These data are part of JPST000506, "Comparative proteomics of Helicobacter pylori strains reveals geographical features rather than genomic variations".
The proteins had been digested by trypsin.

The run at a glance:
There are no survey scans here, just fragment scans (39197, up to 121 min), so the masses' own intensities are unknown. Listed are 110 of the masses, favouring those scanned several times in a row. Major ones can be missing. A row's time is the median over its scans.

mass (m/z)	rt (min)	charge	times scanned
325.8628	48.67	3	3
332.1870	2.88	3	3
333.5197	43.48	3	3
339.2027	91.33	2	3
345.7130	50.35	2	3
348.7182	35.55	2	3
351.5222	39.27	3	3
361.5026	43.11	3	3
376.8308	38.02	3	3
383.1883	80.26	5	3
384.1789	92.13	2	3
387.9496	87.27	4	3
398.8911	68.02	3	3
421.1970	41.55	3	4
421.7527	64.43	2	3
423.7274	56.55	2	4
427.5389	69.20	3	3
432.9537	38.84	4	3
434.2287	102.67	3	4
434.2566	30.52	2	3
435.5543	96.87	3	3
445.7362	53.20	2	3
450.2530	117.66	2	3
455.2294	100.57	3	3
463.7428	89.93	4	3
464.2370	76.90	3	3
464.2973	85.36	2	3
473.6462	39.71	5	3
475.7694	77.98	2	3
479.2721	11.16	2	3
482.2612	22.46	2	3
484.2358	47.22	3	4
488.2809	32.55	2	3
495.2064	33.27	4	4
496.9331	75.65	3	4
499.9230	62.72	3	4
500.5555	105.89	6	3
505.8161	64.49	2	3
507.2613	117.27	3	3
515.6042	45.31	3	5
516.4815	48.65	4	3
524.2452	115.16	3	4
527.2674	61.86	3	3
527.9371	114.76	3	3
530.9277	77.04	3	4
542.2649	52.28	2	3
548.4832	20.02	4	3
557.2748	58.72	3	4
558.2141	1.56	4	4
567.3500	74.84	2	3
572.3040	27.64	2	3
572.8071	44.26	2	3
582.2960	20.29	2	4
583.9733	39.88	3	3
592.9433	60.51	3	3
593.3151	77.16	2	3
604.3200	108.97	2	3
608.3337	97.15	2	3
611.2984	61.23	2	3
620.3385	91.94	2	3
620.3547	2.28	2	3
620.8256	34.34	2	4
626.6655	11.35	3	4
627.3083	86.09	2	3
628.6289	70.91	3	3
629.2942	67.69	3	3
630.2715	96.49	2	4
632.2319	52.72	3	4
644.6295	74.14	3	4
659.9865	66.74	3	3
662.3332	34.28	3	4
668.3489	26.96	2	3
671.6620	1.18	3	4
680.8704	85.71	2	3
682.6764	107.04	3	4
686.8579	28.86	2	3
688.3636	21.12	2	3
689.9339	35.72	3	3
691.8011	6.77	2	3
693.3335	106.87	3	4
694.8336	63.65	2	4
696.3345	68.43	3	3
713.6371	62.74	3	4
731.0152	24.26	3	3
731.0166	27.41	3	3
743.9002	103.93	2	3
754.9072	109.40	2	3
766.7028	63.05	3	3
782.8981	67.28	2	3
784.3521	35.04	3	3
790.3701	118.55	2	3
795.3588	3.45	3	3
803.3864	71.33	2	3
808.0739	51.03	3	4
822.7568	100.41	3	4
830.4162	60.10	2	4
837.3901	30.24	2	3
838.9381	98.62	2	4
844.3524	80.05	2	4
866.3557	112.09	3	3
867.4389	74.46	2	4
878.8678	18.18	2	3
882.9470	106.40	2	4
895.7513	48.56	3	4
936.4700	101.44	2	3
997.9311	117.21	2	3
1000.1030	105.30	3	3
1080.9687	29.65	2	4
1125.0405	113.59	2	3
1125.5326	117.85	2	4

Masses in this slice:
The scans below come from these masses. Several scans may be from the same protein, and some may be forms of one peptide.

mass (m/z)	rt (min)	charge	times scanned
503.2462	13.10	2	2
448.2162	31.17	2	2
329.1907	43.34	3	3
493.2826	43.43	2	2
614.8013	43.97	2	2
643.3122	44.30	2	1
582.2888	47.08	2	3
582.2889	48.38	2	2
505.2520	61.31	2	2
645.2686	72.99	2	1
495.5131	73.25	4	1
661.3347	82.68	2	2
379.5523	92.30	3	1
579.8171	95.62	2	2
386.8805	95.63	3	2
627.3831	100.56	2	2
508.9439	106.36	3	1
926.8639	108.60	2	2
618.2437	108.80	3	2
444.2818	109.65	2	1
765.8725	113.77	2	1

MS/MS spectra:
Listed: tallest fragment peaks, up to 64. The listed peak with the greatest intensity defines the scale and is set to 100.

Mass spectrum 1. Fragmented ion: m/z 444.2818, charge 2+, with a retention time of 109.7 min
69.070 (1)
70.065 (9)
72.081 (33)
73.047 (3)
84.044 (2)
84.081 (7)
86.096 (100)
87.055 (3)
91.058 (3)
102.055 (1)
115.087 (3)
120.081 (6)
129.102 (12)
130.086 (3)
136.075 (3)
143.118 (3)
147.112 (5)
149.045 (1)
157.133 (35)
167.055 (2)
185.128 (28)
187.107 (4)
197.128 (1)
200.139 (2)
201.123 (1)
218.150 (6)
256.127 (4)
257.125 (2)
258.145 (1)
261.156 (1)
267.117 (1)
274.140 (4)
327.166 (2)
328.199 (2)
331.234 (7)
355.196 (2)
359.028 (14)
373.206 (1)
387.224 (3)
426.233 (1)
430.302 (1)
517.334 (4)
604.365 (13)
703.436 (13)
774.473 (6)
Assignment: LAVSSVLAK
Confidence: 99%
From: ATP synthase epsilon chain (atpC, P56084)
Explained peaks:
  72.08 V immonium
  84.08 K-NH3 immonium
  86.10 L/I immonium
  129.10 y1-H2O
  130.09 y1-NH3
  147.11 y1
  157.13 a2
  185.13 b2
  187.11 internal VS
  200.14 y2-H2O
  201.12 y2-NH3
  218.15 y2
  256.13 internal VSS-H2O
  258.15 internal AVS
  274.14 internal VSS
  331.23 y3
  373.21 internal VSSV
  387.22 internal SSVL
  430.30 y4
  517.33 y5
  604.37 y6
  703.44 y7
  774.47 y8

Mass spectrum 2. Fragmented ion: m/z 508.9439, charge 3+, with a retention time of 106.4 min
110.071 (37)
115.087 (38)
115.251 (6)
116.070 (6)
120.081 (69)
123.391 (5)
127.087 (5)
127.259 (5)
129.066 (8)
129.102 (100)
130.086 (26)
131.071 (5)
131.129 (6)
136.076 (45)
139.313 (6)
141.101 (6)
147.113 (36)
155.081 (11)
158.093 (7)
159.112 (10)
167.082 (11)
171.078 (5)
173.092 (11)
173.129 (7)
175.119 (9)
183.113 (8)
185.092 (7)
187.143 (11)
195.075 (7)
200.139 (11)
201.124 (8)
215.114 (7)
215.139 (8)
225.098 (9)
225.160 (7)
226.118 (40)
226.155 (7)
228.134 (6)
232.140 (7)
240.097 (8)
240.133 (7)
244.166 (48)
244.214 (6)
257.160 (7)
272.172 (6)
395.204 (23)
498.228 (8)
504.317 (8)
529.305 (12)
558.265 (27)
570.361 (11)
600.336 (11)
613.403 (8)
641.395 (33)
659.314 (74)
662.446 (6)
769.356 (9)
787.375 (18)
Assignment: KQSLIAPQTYYGR
Confidence: 99%
From: Uncharacterized protein (EGV97_02435, A0A4Y4XCE6)
Explained peaks:
  120.08 b2-H2O++
  136.08 Y immonium
  158.09 y1-NH3
  175.12 y1
  215.11 y2-NH3
  232.14 y2
  240.13 b2-NH3
  257.16 b2
  395.20 y3
  558.27 y4
  570.36 b5
  613.40 a6
  641.40 b6
  659.31 y5
  769.36 y6-H2O
  787.38 y6

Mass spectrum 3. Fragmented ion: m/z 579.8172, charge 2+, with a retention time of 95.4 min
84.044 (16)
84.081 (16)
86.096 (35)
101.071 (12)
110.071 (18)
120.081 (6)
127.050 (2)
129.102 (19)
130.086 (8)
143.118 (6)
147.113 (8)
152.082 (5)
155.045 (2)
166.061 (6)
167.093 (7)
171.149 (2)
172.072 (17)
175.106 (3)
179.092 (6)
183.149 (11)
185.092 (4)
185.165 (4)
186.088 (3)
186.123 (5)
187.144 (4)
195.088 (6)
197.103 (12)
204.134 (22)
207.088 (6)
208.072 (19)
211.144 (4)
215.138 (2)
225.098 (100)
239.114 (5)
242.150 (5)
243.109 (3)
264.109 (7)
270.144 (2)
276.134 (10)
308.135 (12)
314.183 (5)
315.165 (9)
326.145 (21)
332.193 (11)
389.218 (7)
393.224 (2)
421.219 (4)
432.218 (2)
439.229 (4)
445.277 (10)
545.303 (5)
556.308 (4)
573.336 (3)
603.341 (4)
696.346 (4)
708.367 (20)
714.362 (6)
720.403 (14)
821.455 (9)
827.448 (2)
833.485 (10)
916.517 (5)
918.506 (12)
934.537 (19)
Assignment: SHTIFQLQGK
Confidence: 99%
From: Outer inflammatory protein (oipA, A0A387K1W4)
Explained peaks:
  84.04 Q-NH3 immonium
  84.08 K-NH3 immonium
  86.10 L/I immonium
  101.07 Q immonium
  110.07 H immonium
  120.08 F immonium
  129.10 y1-H2O
  130.09 y1-NH3
  147.11 y1
  186.09 internal QG
  186.12 y2-H2O
  187.14 internal TI-CO
  197.10 a2
  204.13 y2
  207.09 b2-H2O
  215.14 internal TI
  225.10 b2
  239.11 internal HT
  242.15 internal QL
  276.13 internal FQ
  308.14 b3-H2O
  314.18 y3-H2O
  315.17 y3-NH3
  326.15 b3
  332.19 y3
  389.22 internal IFQ
  421.22 b4-H2O
  439.23 b4
  445.28 y4
  556.31 y5-NH3
  573.34 y5
  696.35 b6-H2O
  714.36 b6
  720.40 y6
  827.45 b7
  833.49 y7
  916.52 y8-H2O
  934.54 y8

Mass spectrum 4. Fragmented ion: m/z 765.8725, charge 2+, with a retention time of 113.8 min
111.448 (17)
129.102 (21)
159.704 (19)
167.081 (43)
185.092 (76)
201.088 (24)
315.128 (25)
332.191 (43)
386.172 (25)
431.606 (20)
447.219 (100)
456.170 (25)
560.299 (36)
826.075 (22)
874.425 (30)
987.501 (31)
Assignment: ASAENALNEAIN(+0.98)NAK
Confidence: 85%
From: Outer inflammatory protein (oipA, A0A387K1W4) (or a close relative)
Explained peaks:
  129.10 y1-H2O
  201.09 internal AE
  315.13 internal AEN
  332.19 y3
  447.22 y4
  456.17 b5-NH3
  560.30 y5
  874.43 y8
  987.50 y9

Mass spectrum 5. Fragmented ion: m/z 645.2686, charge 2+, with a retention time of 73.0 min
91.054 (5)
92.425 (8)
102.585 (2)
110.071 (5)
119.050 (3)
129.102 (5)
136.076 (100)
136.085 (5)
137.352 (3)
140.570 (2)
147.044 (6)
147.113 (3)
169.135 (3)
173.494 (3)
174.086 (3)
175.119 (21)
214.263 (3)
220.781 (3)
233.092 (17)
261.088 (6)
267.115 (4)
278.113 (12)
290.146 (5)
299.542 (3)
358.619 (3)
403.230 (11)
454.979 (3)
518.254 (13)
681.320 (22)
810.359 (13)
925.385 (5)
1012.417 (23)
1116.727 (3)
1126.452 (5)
Assignment: YNSDEYDIDR
Confidence: 99%
From: Outer inflammatory protein (oipA, A0A387K1W4)
Explained peaks:
  136.08 Y immonium
  175.12 y1
  261.09 b2-NH3
  278.11 b2
  290.15 y2
  403.23 y3
  518.25 y4
  681.32 y5
  810.36 y6
  925.39 y7
  1012.42 y8
  1126.45 y9

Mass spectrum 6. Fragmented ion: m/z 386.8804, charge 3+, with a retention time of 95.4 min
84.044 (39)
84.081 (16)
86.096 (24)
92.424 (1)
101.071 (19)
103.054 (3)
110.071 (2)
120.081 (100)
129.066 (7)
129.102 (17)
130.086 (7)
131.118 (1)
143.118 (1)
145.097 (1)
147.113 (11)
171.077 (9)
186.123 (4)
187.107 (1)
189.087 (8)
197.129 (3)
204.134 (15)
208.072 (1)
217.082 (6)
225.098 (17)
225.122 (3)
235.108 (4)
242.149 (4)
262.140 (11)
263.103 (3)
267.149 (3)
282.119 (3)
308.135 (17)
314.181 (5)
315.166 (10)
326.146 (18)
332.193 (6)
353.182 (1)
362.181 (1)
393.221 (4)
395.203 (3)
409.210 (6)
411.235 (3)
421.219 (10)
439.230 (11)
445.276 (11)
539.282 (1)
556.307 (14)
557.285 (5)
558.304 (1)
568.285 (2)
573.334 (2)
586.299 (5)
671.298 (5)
Same neutral mass as scan 3, at another charge and at about the same time. Recurring here: that scan's b2, b3, b4, y1, y2, y3, y4 and y5.
Assignment: SHTIFQLQGK
Confidence: 99%
From: Outer inflammatory protein (oipA, A0A387K1W4)
Explained peaks:
  84.04 Q-NH3 immonium
  84.08 K-NH3 immonium
  86.10 L/I immonium
  101.07 Q immonium
  110.07 H immonium
  120.08 F immonium
  129.10 y1-H2O
  130.09 y1-NH3
  147.11 y1
  186.12 y2-H2O
  187.11 y2-NH3
  204.13 y2
  225.10 b2
  242.15 internal QL
  308.14 b3-H2O
  314.18 y3-H2O
  315.17 y3-NH3
  326.15 b3
  332.19 y3
  411.24 a4
  421.22 b4-H2O
  439.23 b4
  445.28 y4
  556.31 y5-NH3
  558.30 a5
  568.29 b5-H2O
  573.33 y5
  586.30 b5

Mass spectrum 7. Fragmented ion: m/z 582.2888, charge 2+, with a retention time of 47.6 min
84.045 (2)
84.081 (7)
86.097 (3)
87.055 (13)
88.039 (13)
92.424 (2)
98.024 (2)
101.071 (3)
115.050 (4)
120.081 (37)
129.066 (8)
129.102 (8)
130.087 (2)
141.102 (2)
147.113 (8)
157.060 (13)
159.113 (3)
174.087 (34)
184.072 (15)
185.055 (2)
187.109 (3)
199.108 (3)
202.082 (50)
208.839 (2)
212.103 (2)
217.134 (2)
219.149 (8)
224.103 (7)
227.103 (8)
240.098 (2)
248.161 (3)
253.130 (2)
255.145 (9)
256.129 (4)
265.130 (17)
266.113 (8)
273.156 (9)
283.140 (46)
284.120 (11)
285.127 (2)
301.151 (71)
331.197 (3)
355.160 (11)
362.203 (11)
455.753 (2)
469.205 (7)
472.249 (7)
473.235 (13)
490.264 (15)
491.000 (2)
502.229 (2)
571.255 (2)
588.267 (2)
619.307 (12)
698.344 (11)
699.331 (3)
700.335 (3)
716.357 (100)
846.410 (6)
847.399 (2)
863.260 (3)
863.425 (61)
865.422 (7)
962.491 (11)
Assignment: NSVFPEQNTK
Confidence: 99%
From: Outer inflammatory protein (oipA, A0A387K1W4) (or a close relative)
Explained peaks:
  84.05 E-H2O immonium
  84.08 K-NH3 immonium
  87.06 a1
  101.07 Q immonium
  120.08 F immonium
  129.10 y1-H2O
  130.09 y1-NH3
  147.11 y1
  159.11 internal SV-CO
  174.09 a2
  184.07 b2-H2O
  185.06 b2-NH3
  187.11 internal SV
  199.11 internal PE-CO
  202.08 b2
  227.10 internal PE
  248.16 y2
  273.16 a3
  283.14 b3-H2O
  301.15 b3
  355.16 internal PEQ
  362.20 y3
  469.21 internal PEQN
  472.25 y4-H2O
  473.24 y4-NH3
  490.26 y4
  502.23 internal FPEQ
  619.31 y5
  698.34 y6-H2O
  699.33 y6-NH3
  716.36 y6
  863.43 y7
  962.49 y8

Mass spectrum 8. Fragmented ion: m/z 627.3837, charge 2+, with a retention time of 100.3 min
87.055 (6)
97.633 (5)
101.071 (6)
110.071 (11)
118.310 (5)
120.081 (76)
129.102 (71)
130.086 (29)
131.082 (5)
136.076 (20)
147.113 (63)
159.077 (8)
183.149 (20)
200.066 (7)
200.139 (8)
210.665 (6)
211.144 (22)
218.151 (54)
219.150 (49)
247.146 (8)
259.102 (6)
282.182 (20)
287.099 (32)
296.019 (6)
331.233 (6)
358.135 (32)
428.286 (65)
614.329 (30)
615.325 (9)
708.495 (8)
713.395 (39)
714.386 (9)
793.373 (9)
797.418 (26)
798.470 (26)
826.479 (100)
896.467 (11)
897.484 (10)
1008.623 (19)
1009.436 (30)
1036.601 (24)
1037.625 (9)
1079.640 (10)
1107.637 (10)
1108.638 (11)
Assignment: RLASGEVLPLAK
Confidence: 99%
From: a variant or close relative of Phosphogluconate dehydratase (edd, P56111)
Explained peaks:
  129.10 y1-H2O
  130.09 y1-NH3
  131.08 internal AS-CO
  147.11 y1
  159.08 internal AS
  183.15 internal LP-CO
  200.14 y2-H2O
  211.14 internal LP
  218.15 y2
  282.18 internal PLA
  331.23 y3
  428.29 y4
  614.33 b6
  713.40 b7
  826.48 b8
  1008.62 a10
  1036.60 b10
  1079.64 y11-H2O
  1107.64 b11
  1108.64 b11 iso1

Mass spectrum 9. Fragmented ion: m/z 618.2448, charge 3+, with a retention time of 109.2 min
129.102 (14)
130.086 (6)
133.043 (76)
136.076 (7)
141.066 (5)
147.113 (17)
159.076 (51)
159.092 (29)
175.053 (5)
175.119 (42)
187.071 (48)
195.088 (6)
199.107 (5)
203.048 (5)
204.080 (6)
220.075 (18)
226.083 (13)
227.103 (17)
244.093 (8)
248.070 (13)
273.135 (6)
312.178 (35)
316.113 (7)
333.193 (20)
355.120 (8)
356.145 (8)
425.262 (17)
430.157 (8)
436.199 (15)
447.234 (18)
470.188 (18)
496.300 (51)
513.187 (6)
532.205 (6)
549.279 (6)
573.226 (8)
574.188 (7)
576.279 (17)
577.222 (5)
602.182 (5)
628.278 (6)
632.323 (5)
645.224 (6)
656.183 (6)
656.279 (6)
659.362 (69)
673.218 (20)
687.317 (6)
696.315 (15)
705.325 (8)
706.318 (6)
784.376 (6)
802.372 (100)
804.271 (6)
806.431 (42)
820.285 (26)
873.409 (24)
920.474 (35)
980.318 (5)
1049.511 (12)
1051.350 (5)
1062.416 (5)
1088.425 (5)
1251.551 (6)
Assignment: C(+57.02)SC(+57.02)GHAFC(+57.02)APEENWK
Confidence: 99%
From: Acetone carboxylase subunit gamma (DB721_02825, A0A2T6SBR8)
Explained peaks:
  129.10 y1-H2O
  130.09 y1-NH3
  133.04 a1
  147.11 y1
  159.09 W immonium
  220.08 a2
  248.07 b2
  333.19 y2
  355.12 internal C(+57.02)GH
  356.15 internal PEE
  447.23 y3
  470.19 internal PEEN
  574.19 a5
  576.28 y4
  602.18 b5
  645.22 a6
  673.22 b6
  687.32 y5-H2O
  705.33 y5
  802.37 y6
  820.29 b7
  873.41 y7
  980.32 b8
  1051.35 b9
  1251.55 y10

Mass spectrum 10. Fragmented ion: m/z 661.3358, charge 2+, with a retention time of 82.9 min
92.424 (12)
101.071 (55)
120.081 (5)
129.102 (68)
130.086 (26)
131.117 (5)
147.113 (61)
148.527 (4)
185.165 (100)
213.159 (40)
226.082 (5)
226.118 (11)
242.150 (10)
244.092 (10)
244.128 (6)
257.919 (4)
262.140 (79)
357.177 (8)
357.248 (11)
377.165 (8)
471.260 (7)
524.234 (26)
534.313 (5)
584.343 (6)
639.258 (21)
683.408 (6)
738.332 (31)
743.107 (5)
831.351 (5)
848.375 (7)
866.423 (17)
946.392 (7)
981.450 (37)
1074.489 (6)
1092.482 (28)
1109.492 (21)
Assignment: VLQDKVDFDDK
Confidence: 99%
From: Acetone carboxylase subunit gamma (DB721_02825, A0A2T6SBR8)
Explained peaks:
  101.07 Q immonium
  120.08 F immonium
  129.10 y1-H2O
  130.09 y1-NH3
  147.11 y1
  185.17 a2
  213.16 b2
  242.15 internal LQ
  244.09 internal QD
  244.13 y2-H2O
  262.14 y2
  357.18 internal LQD
  377.17 y3
  524.23 y4
  584.34 b5
  639.26 y5
  683.41 b6
  738.33 y6
  866.42 y7
  981.45 y8
  1092.48 y9-NH3

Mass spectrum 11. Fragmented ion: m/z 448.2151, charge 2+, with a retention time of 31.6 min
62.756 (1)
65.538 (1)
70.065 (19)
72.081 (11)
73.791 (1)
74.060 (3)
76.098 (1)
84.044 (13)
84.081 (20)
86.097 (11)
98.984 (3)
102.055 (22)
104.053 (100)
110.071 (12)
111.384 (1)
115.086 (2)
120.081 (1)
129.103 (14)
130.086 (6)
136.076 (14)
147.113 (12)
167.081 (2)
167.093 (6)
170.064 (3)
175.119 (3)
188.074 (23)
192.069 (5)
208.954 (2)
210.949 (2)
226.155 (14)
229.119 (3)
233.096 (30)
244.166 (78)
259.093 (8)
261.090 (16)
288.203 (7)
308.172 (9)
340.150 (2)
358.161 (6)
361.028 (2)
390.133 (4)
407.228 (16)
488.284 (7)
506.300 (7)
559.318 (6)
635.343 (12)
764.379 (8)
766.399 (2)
Assignment: MEEVYPK
Confidence: 99%
From: Acetone carboxylase subunit gamma (DB721_02825, A0A2T6SBR8)
Explained peaks:
  70.07 P immonium
  72.08 V immonium
  84.04 E-H2O immonium
  84.08 K-NH3 immonium
  102.06 E immonium
  104.05 M immonium
  129.10 y1-H2O
  130.09 y1-NH3
  136.08 Y immonium
  147.11 y1
  226.16 y2-H2O
  229.12 internal EV
  233.10 a2
  244.17 y2
  259.09 internal EE
  261.09 b2
  340.15 internal EEV-H2O
  358.16 internal EEV
  390.13 b3
  407.23 y3
  488.28 y4-H2O
  506.30 y4
  635.34 y5
  764.38 y6

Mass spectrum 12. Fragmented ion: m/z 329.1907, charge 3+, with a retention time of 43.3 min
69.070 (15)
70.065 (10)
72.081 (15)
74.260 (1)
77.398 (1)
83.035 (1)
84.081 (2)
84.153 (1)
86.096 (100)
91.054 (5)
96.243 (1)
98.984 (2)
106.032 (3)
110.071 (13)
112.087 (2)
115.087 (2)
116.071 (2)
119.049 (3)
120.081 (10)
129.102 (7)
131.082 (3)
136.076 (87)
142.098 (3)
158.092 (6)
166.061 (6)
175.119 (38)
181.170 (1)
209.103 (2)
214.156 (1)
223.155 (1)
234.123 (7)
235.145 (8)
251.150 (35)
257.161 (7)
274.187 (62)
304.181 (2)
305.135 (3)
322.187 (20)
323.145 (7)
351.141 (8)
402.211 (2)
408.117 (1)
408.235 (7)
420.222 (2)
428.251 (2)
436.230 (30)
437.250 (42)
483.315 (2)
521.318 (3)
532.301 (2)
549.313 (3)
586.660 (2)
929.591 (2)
Assignment: LHANIYVR
Confidence: 99%
From: Acetone carboxylase subunit gamma (DB721_02825, A0A2T6SBR8)
Explained peaks:
  72.08 V immonium
  86.10 L/I immonium
  110.07 H immonium
  112.09 R-NH3 immonium
  136.08 Y immonium
  158.09 y1-NH3
  175.12 y1
  209.10 internal HA
  223.16 a2
  251.15 b2
  257.16 y2-NH3
  274.19 y2
  322.19 b3
  323.15 internal HAN
  408.24 a4
  420.22 y3-NH3
  436.23 b4
  437.25 y3
  521.32 a5
  549.31 b5

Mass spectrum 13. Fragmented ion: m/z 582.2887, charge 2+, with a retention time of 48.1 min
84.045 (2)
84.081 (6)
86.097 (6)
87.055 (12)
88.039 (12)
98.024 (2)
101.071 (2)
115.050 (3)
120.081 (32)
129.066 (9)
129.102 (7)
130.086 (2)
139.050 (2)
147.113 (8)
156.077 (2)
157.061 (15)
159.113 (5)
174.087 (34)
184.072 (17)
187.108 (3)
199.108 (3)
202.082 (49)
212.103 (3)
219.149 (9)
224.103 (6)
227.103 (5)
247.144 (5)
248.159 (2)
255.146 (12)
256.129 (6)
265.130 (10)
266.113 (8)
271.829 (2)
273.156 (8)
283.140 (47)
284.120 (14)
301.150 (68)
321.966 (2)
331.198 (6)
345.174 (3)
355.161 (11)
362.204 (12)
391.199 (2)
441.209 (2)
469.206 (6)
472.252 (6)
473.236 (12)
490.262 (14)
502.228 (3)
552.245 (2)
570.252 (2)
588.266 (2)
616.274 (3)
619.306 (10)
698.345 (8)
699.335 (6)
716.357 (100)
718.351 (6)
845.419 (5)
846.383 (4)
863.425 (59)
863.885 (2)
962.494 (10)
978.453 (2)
Same precursor as scan 7. The peaks in common include scan 7's y1, y2, y3, y4, y5, y6, y7 and y8.
Assignment: NSVFPEQNTK
Confidence: 99%
From: Outer inflammatory protein (oipA, A0A387K1W4) (or a close relative)
Explained peaks:
  84.05 E-H2O immonium
  84.08 K-NH3 immonium
  87.06 a1
  101.07 Q immonium
  120.08 F immonium
  129.10 y1-H2O
  130.09 y1-NH3
  147.11 y1
  159.11 internal SV-CO
  174.09 a2
  184.07 b2-H2O
  187.11 internal SV
  199.11 internal PE-CO
  202.08 b2
  219.15 internal VF-CO
  227.10 internal PE
  247.14 internal VF
  248.16 y2
  273.16 a3
  283.14 b3-H2O
  284.12 b3-NH3
  301.15 b3
  345.17 y3-NH3
  355.16 internal PEQ
  362.20 y3
  469.21 internal PEQN
  472.25 y4-H2O
  473.24 y4-NH3
  490.26 y4
  502.23 internal FPEQ
  570.25 internal PEQNT
  619.31 y5
  698.35 y6-H2O
  699.34 y6-NH3
  716.36 y6
  845.42 y7-H2O
  863.43 y7
  962.49 y8

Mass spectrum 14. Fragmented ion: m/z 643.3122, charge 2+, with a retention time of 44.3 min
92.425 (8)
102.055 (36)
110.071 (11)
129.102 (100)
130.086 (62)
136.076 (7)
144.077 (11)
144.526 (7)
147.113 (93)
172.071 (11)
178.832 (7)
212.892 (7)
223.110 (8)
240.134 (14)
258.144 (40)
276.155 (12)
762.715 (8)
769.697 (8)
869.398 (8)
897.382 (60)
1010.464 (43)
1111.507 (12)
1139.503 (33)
Assignment: (+57.02)-GGNYRYELEK
Confidence: 35%
From: Uncharacterized protein (BB406_06015, A0A1V3AR19), if the peptide is right
Explained peaks:
  102.06 E immonium
  129.10 y1-H2O
  130.09 y1-NH3
  136.08 Y immonium
  144.08 a2
  147.11 y1
  172.07 b2
  258.14 y2-H2O
  276.16 y2
  897.38 b7
  1010.46 b8
  1111.51 a9
  1139.50 b9

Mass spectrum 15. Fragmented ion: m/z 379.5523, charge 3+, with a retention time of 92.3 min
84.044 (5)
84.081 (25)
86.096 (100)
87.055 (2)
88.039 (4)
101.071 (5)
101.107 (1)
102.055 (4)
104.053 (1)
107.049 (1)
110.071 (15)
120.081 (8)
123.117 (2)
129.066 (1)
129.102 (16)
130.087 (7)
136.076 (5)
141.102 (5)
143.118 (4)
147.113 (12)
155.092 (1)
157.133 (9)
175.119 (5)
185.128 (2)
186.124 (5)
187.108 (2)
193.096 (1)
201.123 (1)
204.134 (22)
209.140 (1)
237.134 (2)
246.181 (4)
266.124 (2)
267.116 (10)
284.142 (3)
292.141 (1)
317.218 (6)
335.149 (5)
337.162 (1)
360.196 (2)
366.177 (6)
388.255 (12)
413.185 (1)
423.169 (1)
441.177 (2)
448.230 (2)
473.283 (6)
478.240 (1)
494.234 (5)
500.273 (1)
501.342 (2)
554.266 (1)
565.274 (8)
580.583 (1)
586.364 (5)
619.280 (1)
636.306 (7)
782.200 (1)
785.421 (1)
Assignment: DLHQAAIAIGK
Confidence: 99%
From: Flagellar hook-basal body complex protein FliE (fliE, P67708)
Explained peaks:
  84.04 Q-NH3 immonium
  84.08 K-NH3 immonium
  86.10 L/I immonium
  88.04 a1
  101.07 Q immonium
  101.11 K immonium
  110.07 H immonium
  129.10 y1-H2O
  130.09 y1-NH3
  147.11 y1
  157.13 internal AI-CO
  185.13 internal AI
  186.12 y2-H2O
  187.11 y2-NH3
  201.12 a2
  204.13 y2
  266.12 internal HQ
  317.22 y3
  337.16 internal HQA
  366.18 b3
  388.26 y4
  494.23 b4
  501.34 y5
  565.27 b5
  619.28 b6-NH3
  636.31 b6

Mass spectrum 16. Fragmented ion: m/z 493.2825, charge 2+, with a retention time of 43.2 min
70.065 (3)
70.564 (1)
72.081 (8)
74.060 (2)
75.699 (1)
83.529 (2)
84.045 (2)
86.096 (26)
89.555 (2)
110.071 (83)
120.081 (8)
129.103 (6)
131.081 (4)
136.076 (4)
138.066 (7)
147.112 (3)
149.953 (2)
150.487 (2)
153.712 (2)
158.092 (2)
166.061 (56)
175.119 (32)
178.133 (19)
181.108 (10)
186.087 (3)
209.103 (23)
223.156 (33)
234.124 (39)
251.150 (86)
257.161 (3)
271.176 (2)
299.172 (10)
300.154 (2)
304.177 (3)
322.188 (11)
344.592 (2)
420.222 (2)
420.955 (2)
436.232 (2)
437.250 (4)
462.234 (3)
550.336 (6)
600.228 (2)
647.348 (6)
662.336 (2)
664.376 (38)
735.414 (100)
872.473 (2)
The same neutral mass as scan 12, at another charge and at about the same time. Recurring here: that scan's b2, b3, b4, y1 and y3.
Assignment: LHANIYVR
Confidence: 99%
From: Acetone carboxylase subunit gamma (DB721_02825, A0A2T6SBR8)
Explained peaks:
  72.08 V immonium
  86.10 L/I immonium
  110.07 H immonium
  136.08 Y immonium
  158.09 y1-NH3
  175.12 y1
  181.11 internal HA-CO
  186.09 internal AN
  209.10 internal HA
  223.16 a2
  251.15 b2
  257.16 y2-NH3
  299.17 internal ANI
  304.18 b3-H2O
  322.19 b3
  420.22 y3-NH3
  436.23 b4
  437.25 y3
  462.23 internal ANIY
  550.34 y4
  647.35 y5-NH3
  664.38 y5
  735.41 y6
  872.47 y7

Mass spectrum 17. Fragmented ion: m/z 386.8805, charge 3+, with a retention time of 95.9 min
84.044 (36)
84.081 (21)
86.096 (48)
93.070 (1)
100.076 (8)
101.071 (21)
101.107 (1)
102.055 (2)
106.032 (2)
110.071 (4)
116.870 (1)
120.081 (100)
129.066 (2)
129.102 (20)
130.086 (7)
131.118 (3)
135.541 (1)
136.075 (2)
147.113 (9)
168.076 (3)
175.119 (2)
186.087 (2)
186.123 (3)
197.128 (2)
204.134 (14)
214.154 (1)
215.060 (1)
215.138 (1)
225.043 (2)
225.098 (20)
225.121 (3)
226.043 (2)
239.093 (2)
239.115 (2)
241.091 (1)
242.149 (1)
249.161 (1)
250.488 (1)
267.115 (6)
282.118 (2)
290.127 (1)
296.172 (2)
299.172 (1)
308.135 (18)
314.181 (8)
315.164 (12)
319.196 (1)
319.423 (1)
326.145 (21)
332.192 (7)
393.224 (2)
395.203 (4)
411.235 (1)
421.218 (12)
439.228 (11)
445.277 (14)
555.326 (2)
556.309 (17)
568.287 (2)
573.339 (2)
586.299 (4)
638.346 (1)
Same neutral mass as scan 3, in a different charge state. Shared peaks include scan 3's b2, b3, b4, y1, y2, y3, y4 and y5.
Assignment: SHTIFQLQGK
Confidence: 99%
From: Outer inflammatory protein (oipA, A0A387K1W4)
Explained peaks:
  84.04 Q-NH3 immonium
  84.08 K-NH3 immonium
  86.10 L/I immonium
  101.07 Q immonium
  101.11 K immonium
  110.07 H immonium
  120.08 F immonium
  129.10 y1-H2O
  130.09 y1-NH3
  147.11 y1
  186.09 internal QG
  186.12 y2-H2O
  197.13 internal TI-H2O
  204.13 y2
  214.15 internal QL-CO
  215.14 internal TI
  225.10 b2
  239.12 internal HT
  242.15 internal QL
  299.17 internal LQG
  308.14 b3-H2O
  314.18 y3-H2O
  315.16 y3-NH3
  326.15 b3
  332.19 y3
  411.24 a4
  421.22 b4-H2O
  439.23 b4
  445.28 y4
  556.31 y5-NH3
  568.29 b5-H2O
  573.34 y5
  586.30 b5

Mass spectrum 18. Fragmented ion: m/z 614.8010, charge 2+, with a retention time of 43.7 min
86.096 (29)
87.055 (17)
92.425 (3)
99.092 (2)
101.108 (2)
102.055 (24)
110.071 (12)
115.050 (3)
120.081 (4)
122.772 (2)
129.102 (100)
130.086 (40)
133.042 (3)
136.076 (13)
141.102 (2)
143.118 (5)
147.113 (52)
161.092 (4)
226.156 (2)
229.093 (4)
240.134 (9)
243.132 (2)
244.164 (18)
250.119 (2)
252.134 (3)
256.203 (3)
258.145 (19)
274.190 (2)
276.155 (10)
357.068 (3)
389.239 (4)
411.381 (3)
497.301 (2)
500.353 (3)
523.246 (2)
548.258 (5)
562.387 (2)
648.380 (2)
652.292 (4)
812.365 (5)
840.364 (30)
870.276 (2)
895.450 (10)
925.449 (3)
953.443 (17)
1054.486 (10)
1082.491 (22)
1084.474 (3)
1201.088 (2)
Assignment: GGNYRYELEK
Confidence: 99%
From: Uncharacterized protein (BB406_06015, A0A1V3AR19)
Explained peaks:
  86.10 L/I immonium
  87.06 a2
  101.11 K immonium
  102.06 E immonium
  115.05 b2
  129.10 y1-H2O
  130.09 y1-NH3
  136.08 Y immonium
  147.11 y1
  229.09 b3
  243.13 internal EL
  258.15 y2-H2O
  276.16 y2
  389.24 y3
  548.26 b5
  812.37 a7
  840.36 b7
  925.45 a8
  953.44 b8
  1082.49 b9

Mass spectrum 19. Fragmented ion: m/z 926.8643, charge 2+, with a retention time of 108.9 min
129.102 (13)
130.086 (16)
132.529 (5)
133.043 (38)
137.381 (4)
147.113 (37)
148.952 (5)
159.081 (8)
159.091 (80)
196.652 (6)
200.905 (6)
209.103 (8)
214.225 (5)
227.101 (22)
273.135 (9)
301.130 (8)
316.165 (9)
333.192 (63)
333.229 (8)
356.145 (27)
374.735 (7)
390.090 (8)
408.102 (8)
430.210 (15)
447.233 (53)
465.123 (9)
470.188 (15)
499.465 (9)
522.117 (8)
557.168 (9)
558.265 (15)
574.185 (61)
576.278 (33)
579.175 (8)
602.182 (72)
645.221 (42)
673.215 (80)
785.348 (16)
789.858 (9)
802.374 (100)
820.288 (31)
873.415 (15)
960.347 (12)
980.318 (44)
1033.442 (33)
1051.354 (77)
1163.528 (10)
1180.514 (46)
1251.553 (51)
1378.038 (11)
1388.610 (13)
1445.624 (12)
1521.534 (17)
The same neutral mass as scan 9, in a different charge state and at about the same time. Shared peaks include scan 9's b9, y1, y2, y3, y4, y6, y7 and y10.
Assignment: C(+57.02)SC(+57.02)GHAFC(+57.02)APEENWK
Confidence: 99%
From: Acetone carboxylase subunit gamma (DB721_02825, A0A2T6SBR8)
Explained peaks:
  129.10 y1-H2O
  130.09 y1-NH3
  133.04 a1
  147.11 y1
  159.09 W immonium
  209.10 internal HA
  227.10 internal PE
  273.14 internal NW-CO
  301.13 internal NW
  316.17 y2-NH3
  333.19 y2
  356.15 internal PEE
  390.09 b3-H2O
  408.10 b3
  430.21 y3-NH3
  447.23 y3
  465.12 b4
  470.19 internal PEEN
  558.27 y4-H2O
  574.19 a5
  576.28 y4
  602.18 b5
  645.22 a6
  673.22 b6
  785.35 y6-NH3
  802.37 y6
  820.29 b7
  873.42 y7
  980.32 b8
  1033.44 y8
  1051.35 b9
  1180.51 y9
  1251.55 y10
  1388.61 y11
  1445.62 y12

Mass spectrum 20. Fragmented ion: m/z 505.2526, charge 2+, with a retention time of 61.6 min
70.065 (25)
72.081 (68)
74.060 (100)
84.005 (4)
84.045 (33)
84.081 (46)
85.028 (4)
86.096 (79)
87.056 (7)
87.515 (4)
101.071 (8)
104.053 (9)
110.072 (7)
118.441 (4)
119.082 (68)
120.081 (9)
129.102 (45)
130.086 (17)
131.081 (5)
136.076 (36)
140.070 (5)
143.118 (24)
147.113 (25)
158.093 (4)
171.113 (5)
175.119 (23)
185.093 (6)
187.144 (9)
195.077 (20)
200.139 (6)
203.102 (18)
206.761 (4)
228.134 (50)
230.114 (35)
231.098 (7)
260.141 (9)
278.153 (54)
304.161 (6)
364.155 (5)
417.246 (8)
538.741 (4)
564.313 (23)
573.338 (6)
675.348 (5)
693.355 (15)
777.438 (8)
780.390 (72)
Assignment: TQSEFLER
Confidence: 99%
From: Phosphogluconate dehydratase (edd, P56111)
Explained peaks:
  74.06 a1
  84.05 E-H2O immonium
  86.10 L/I immonium
  101.07 Q immonium
  120.08 F immonium
  158.09 y1-NH3
  175.12 y1
  230.11 b2
  304.16 y2
  417.25 y3
  564.31 y4
  675.35 y5-H2O
  693.36 y5
  780.39 y6

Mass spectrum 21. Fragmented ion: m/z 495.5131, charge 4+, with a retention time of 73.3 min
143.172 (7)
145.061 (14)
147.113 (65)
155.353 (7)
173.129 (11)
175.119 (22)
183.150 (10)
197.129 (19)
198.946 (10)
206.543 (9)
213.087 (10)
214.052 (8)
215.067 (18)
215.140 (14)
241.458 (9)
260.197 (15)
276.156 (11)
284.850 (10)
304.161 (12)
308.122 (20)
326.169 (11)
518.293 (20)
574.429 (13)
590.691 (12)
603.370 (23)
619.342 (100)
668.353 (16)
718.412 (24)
Assignment: no confident match

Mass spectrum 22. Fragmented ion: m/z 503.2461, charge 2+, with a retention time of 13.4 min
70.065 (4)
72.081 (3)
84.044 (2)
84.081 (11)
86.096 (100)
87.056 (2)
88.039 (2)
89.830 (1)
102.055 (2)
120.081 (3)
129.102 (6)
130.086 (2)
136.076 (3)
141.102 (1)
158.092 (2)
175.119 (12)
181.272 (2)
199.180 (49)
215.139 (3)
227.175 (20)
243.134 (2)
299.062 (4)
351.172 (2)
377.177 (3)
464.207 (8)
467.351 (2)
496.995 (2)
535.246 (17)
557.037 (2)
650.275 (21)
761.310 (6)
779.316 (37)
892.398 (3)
Assignment: LLEDASSDR
Confidence: 99%
From: ATP synthase epsilon chain (atpC, P56084)
Explained peaks:
  84.04 E-H2O immonium
  86.10 L/I immonium
  88.04 D immonium
  102.06 E immonium
  158.09 y1-NH3
  175.12 y1
  199.18 a2
  215.14 internal LE-CO
  227.18 b2
  243.13 internal LE
  377.18 y3
  464.21 y4
  535.25 y5
  650.28 y6
  761.31 y7-H2O
  779.32 y7
  892.40 y8

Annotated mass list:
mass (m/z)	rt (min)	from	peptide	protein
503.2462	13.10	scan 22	LLEDASSDR	atpC
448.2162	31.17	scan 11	MEEVYPK	Acetone carboxylase subunit gamma (A0A2T6SBR8)
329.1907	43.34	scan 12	LHANIYVR	Acetone carboxylase subunit gamma (A0A2T6SBR8)
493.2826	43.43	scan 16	LHANIYVR	Acetone carboxylase subunit gamma (A0A2T6SBR8)
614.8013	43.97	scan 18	GGNYRYELEK	Uncharacterized protein (A0A1V3AR19)
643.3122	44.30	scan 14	(+57.02)-GGNYRYELEK (only a guess)	Uncharacterized protein (A0A1V3AR19), if the peptide is right
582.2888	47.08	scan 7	NSVFPEQNTK	oipA (or a close relative)
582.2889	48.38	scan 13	NSVFPEQNTK	oipA (or a close relative)
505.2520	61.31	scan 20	TQSEFLER	edd
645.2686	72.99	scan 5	YNSDEYDIDR	oipA
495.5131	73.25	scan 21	unlabelled	-
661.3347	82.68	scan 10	VLQDKVDFDDK	Acetone carboxylase subunit gamma (A0A2T6SBR8)
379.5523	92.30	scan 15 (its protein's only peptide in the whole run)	DLHQAAIAIGK	fliE (rests on one peptide)
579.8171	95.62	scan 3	SHTIFQLQGK	oipA
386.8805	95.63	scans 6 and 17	SHTIFQLQGK	oipA
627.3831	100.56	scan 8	RLASGEVLPLAK	a variant or close relative of edd
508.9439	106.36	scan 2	KQSLIAPQTYYGR	Uncharacterized protein (A0A4Y4XCE6)
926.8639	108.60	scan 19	C(+57.02)SC(+57.02)GHAFC(+57.02)APEENWK	Acetone carboxylase subunit gamma (A0A2T6SBR8)
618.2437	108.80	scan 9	C(+57.02)SC(+57.02)GHAFC(+57.02)APEENWK	Acetone carboxylase subunit gamma (A0A2T6SBR8)
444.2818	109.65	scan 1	LAVSSVLAK	atpC
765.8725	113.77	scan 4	ASAENALNEAIN(+0.98)NAK	oipA (or a close relative)

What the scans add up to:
- Scans 1 and 22: 2 peptides of ATP synthase epsilon chain (atpC, P56084). These scans cover residues 102-119 of its 123 residues.
- Scans 3, 4, 5, 6, 7, 13 and 17: 4 peptides of Outer inflammatory protein (oipA, A0A387K1W4). These scans cover residues 44-68, 230-239 and 244-253 of its 304 residues. 2 of the peptides could also come from a close relative.
- Scans 8 and 20: 2 peptides of Phosphogluconate dehydratase (edd, P56111) or of its close relatives.
- Scans 9, 10, 11, 12, 16 and 19: 4 peptides of Acetone carboxylase subunit gamma (DB721_02825, A0A2T6SBR8). These scans cover residues 43-53, 76-98 and 104-110 of its 168 residues.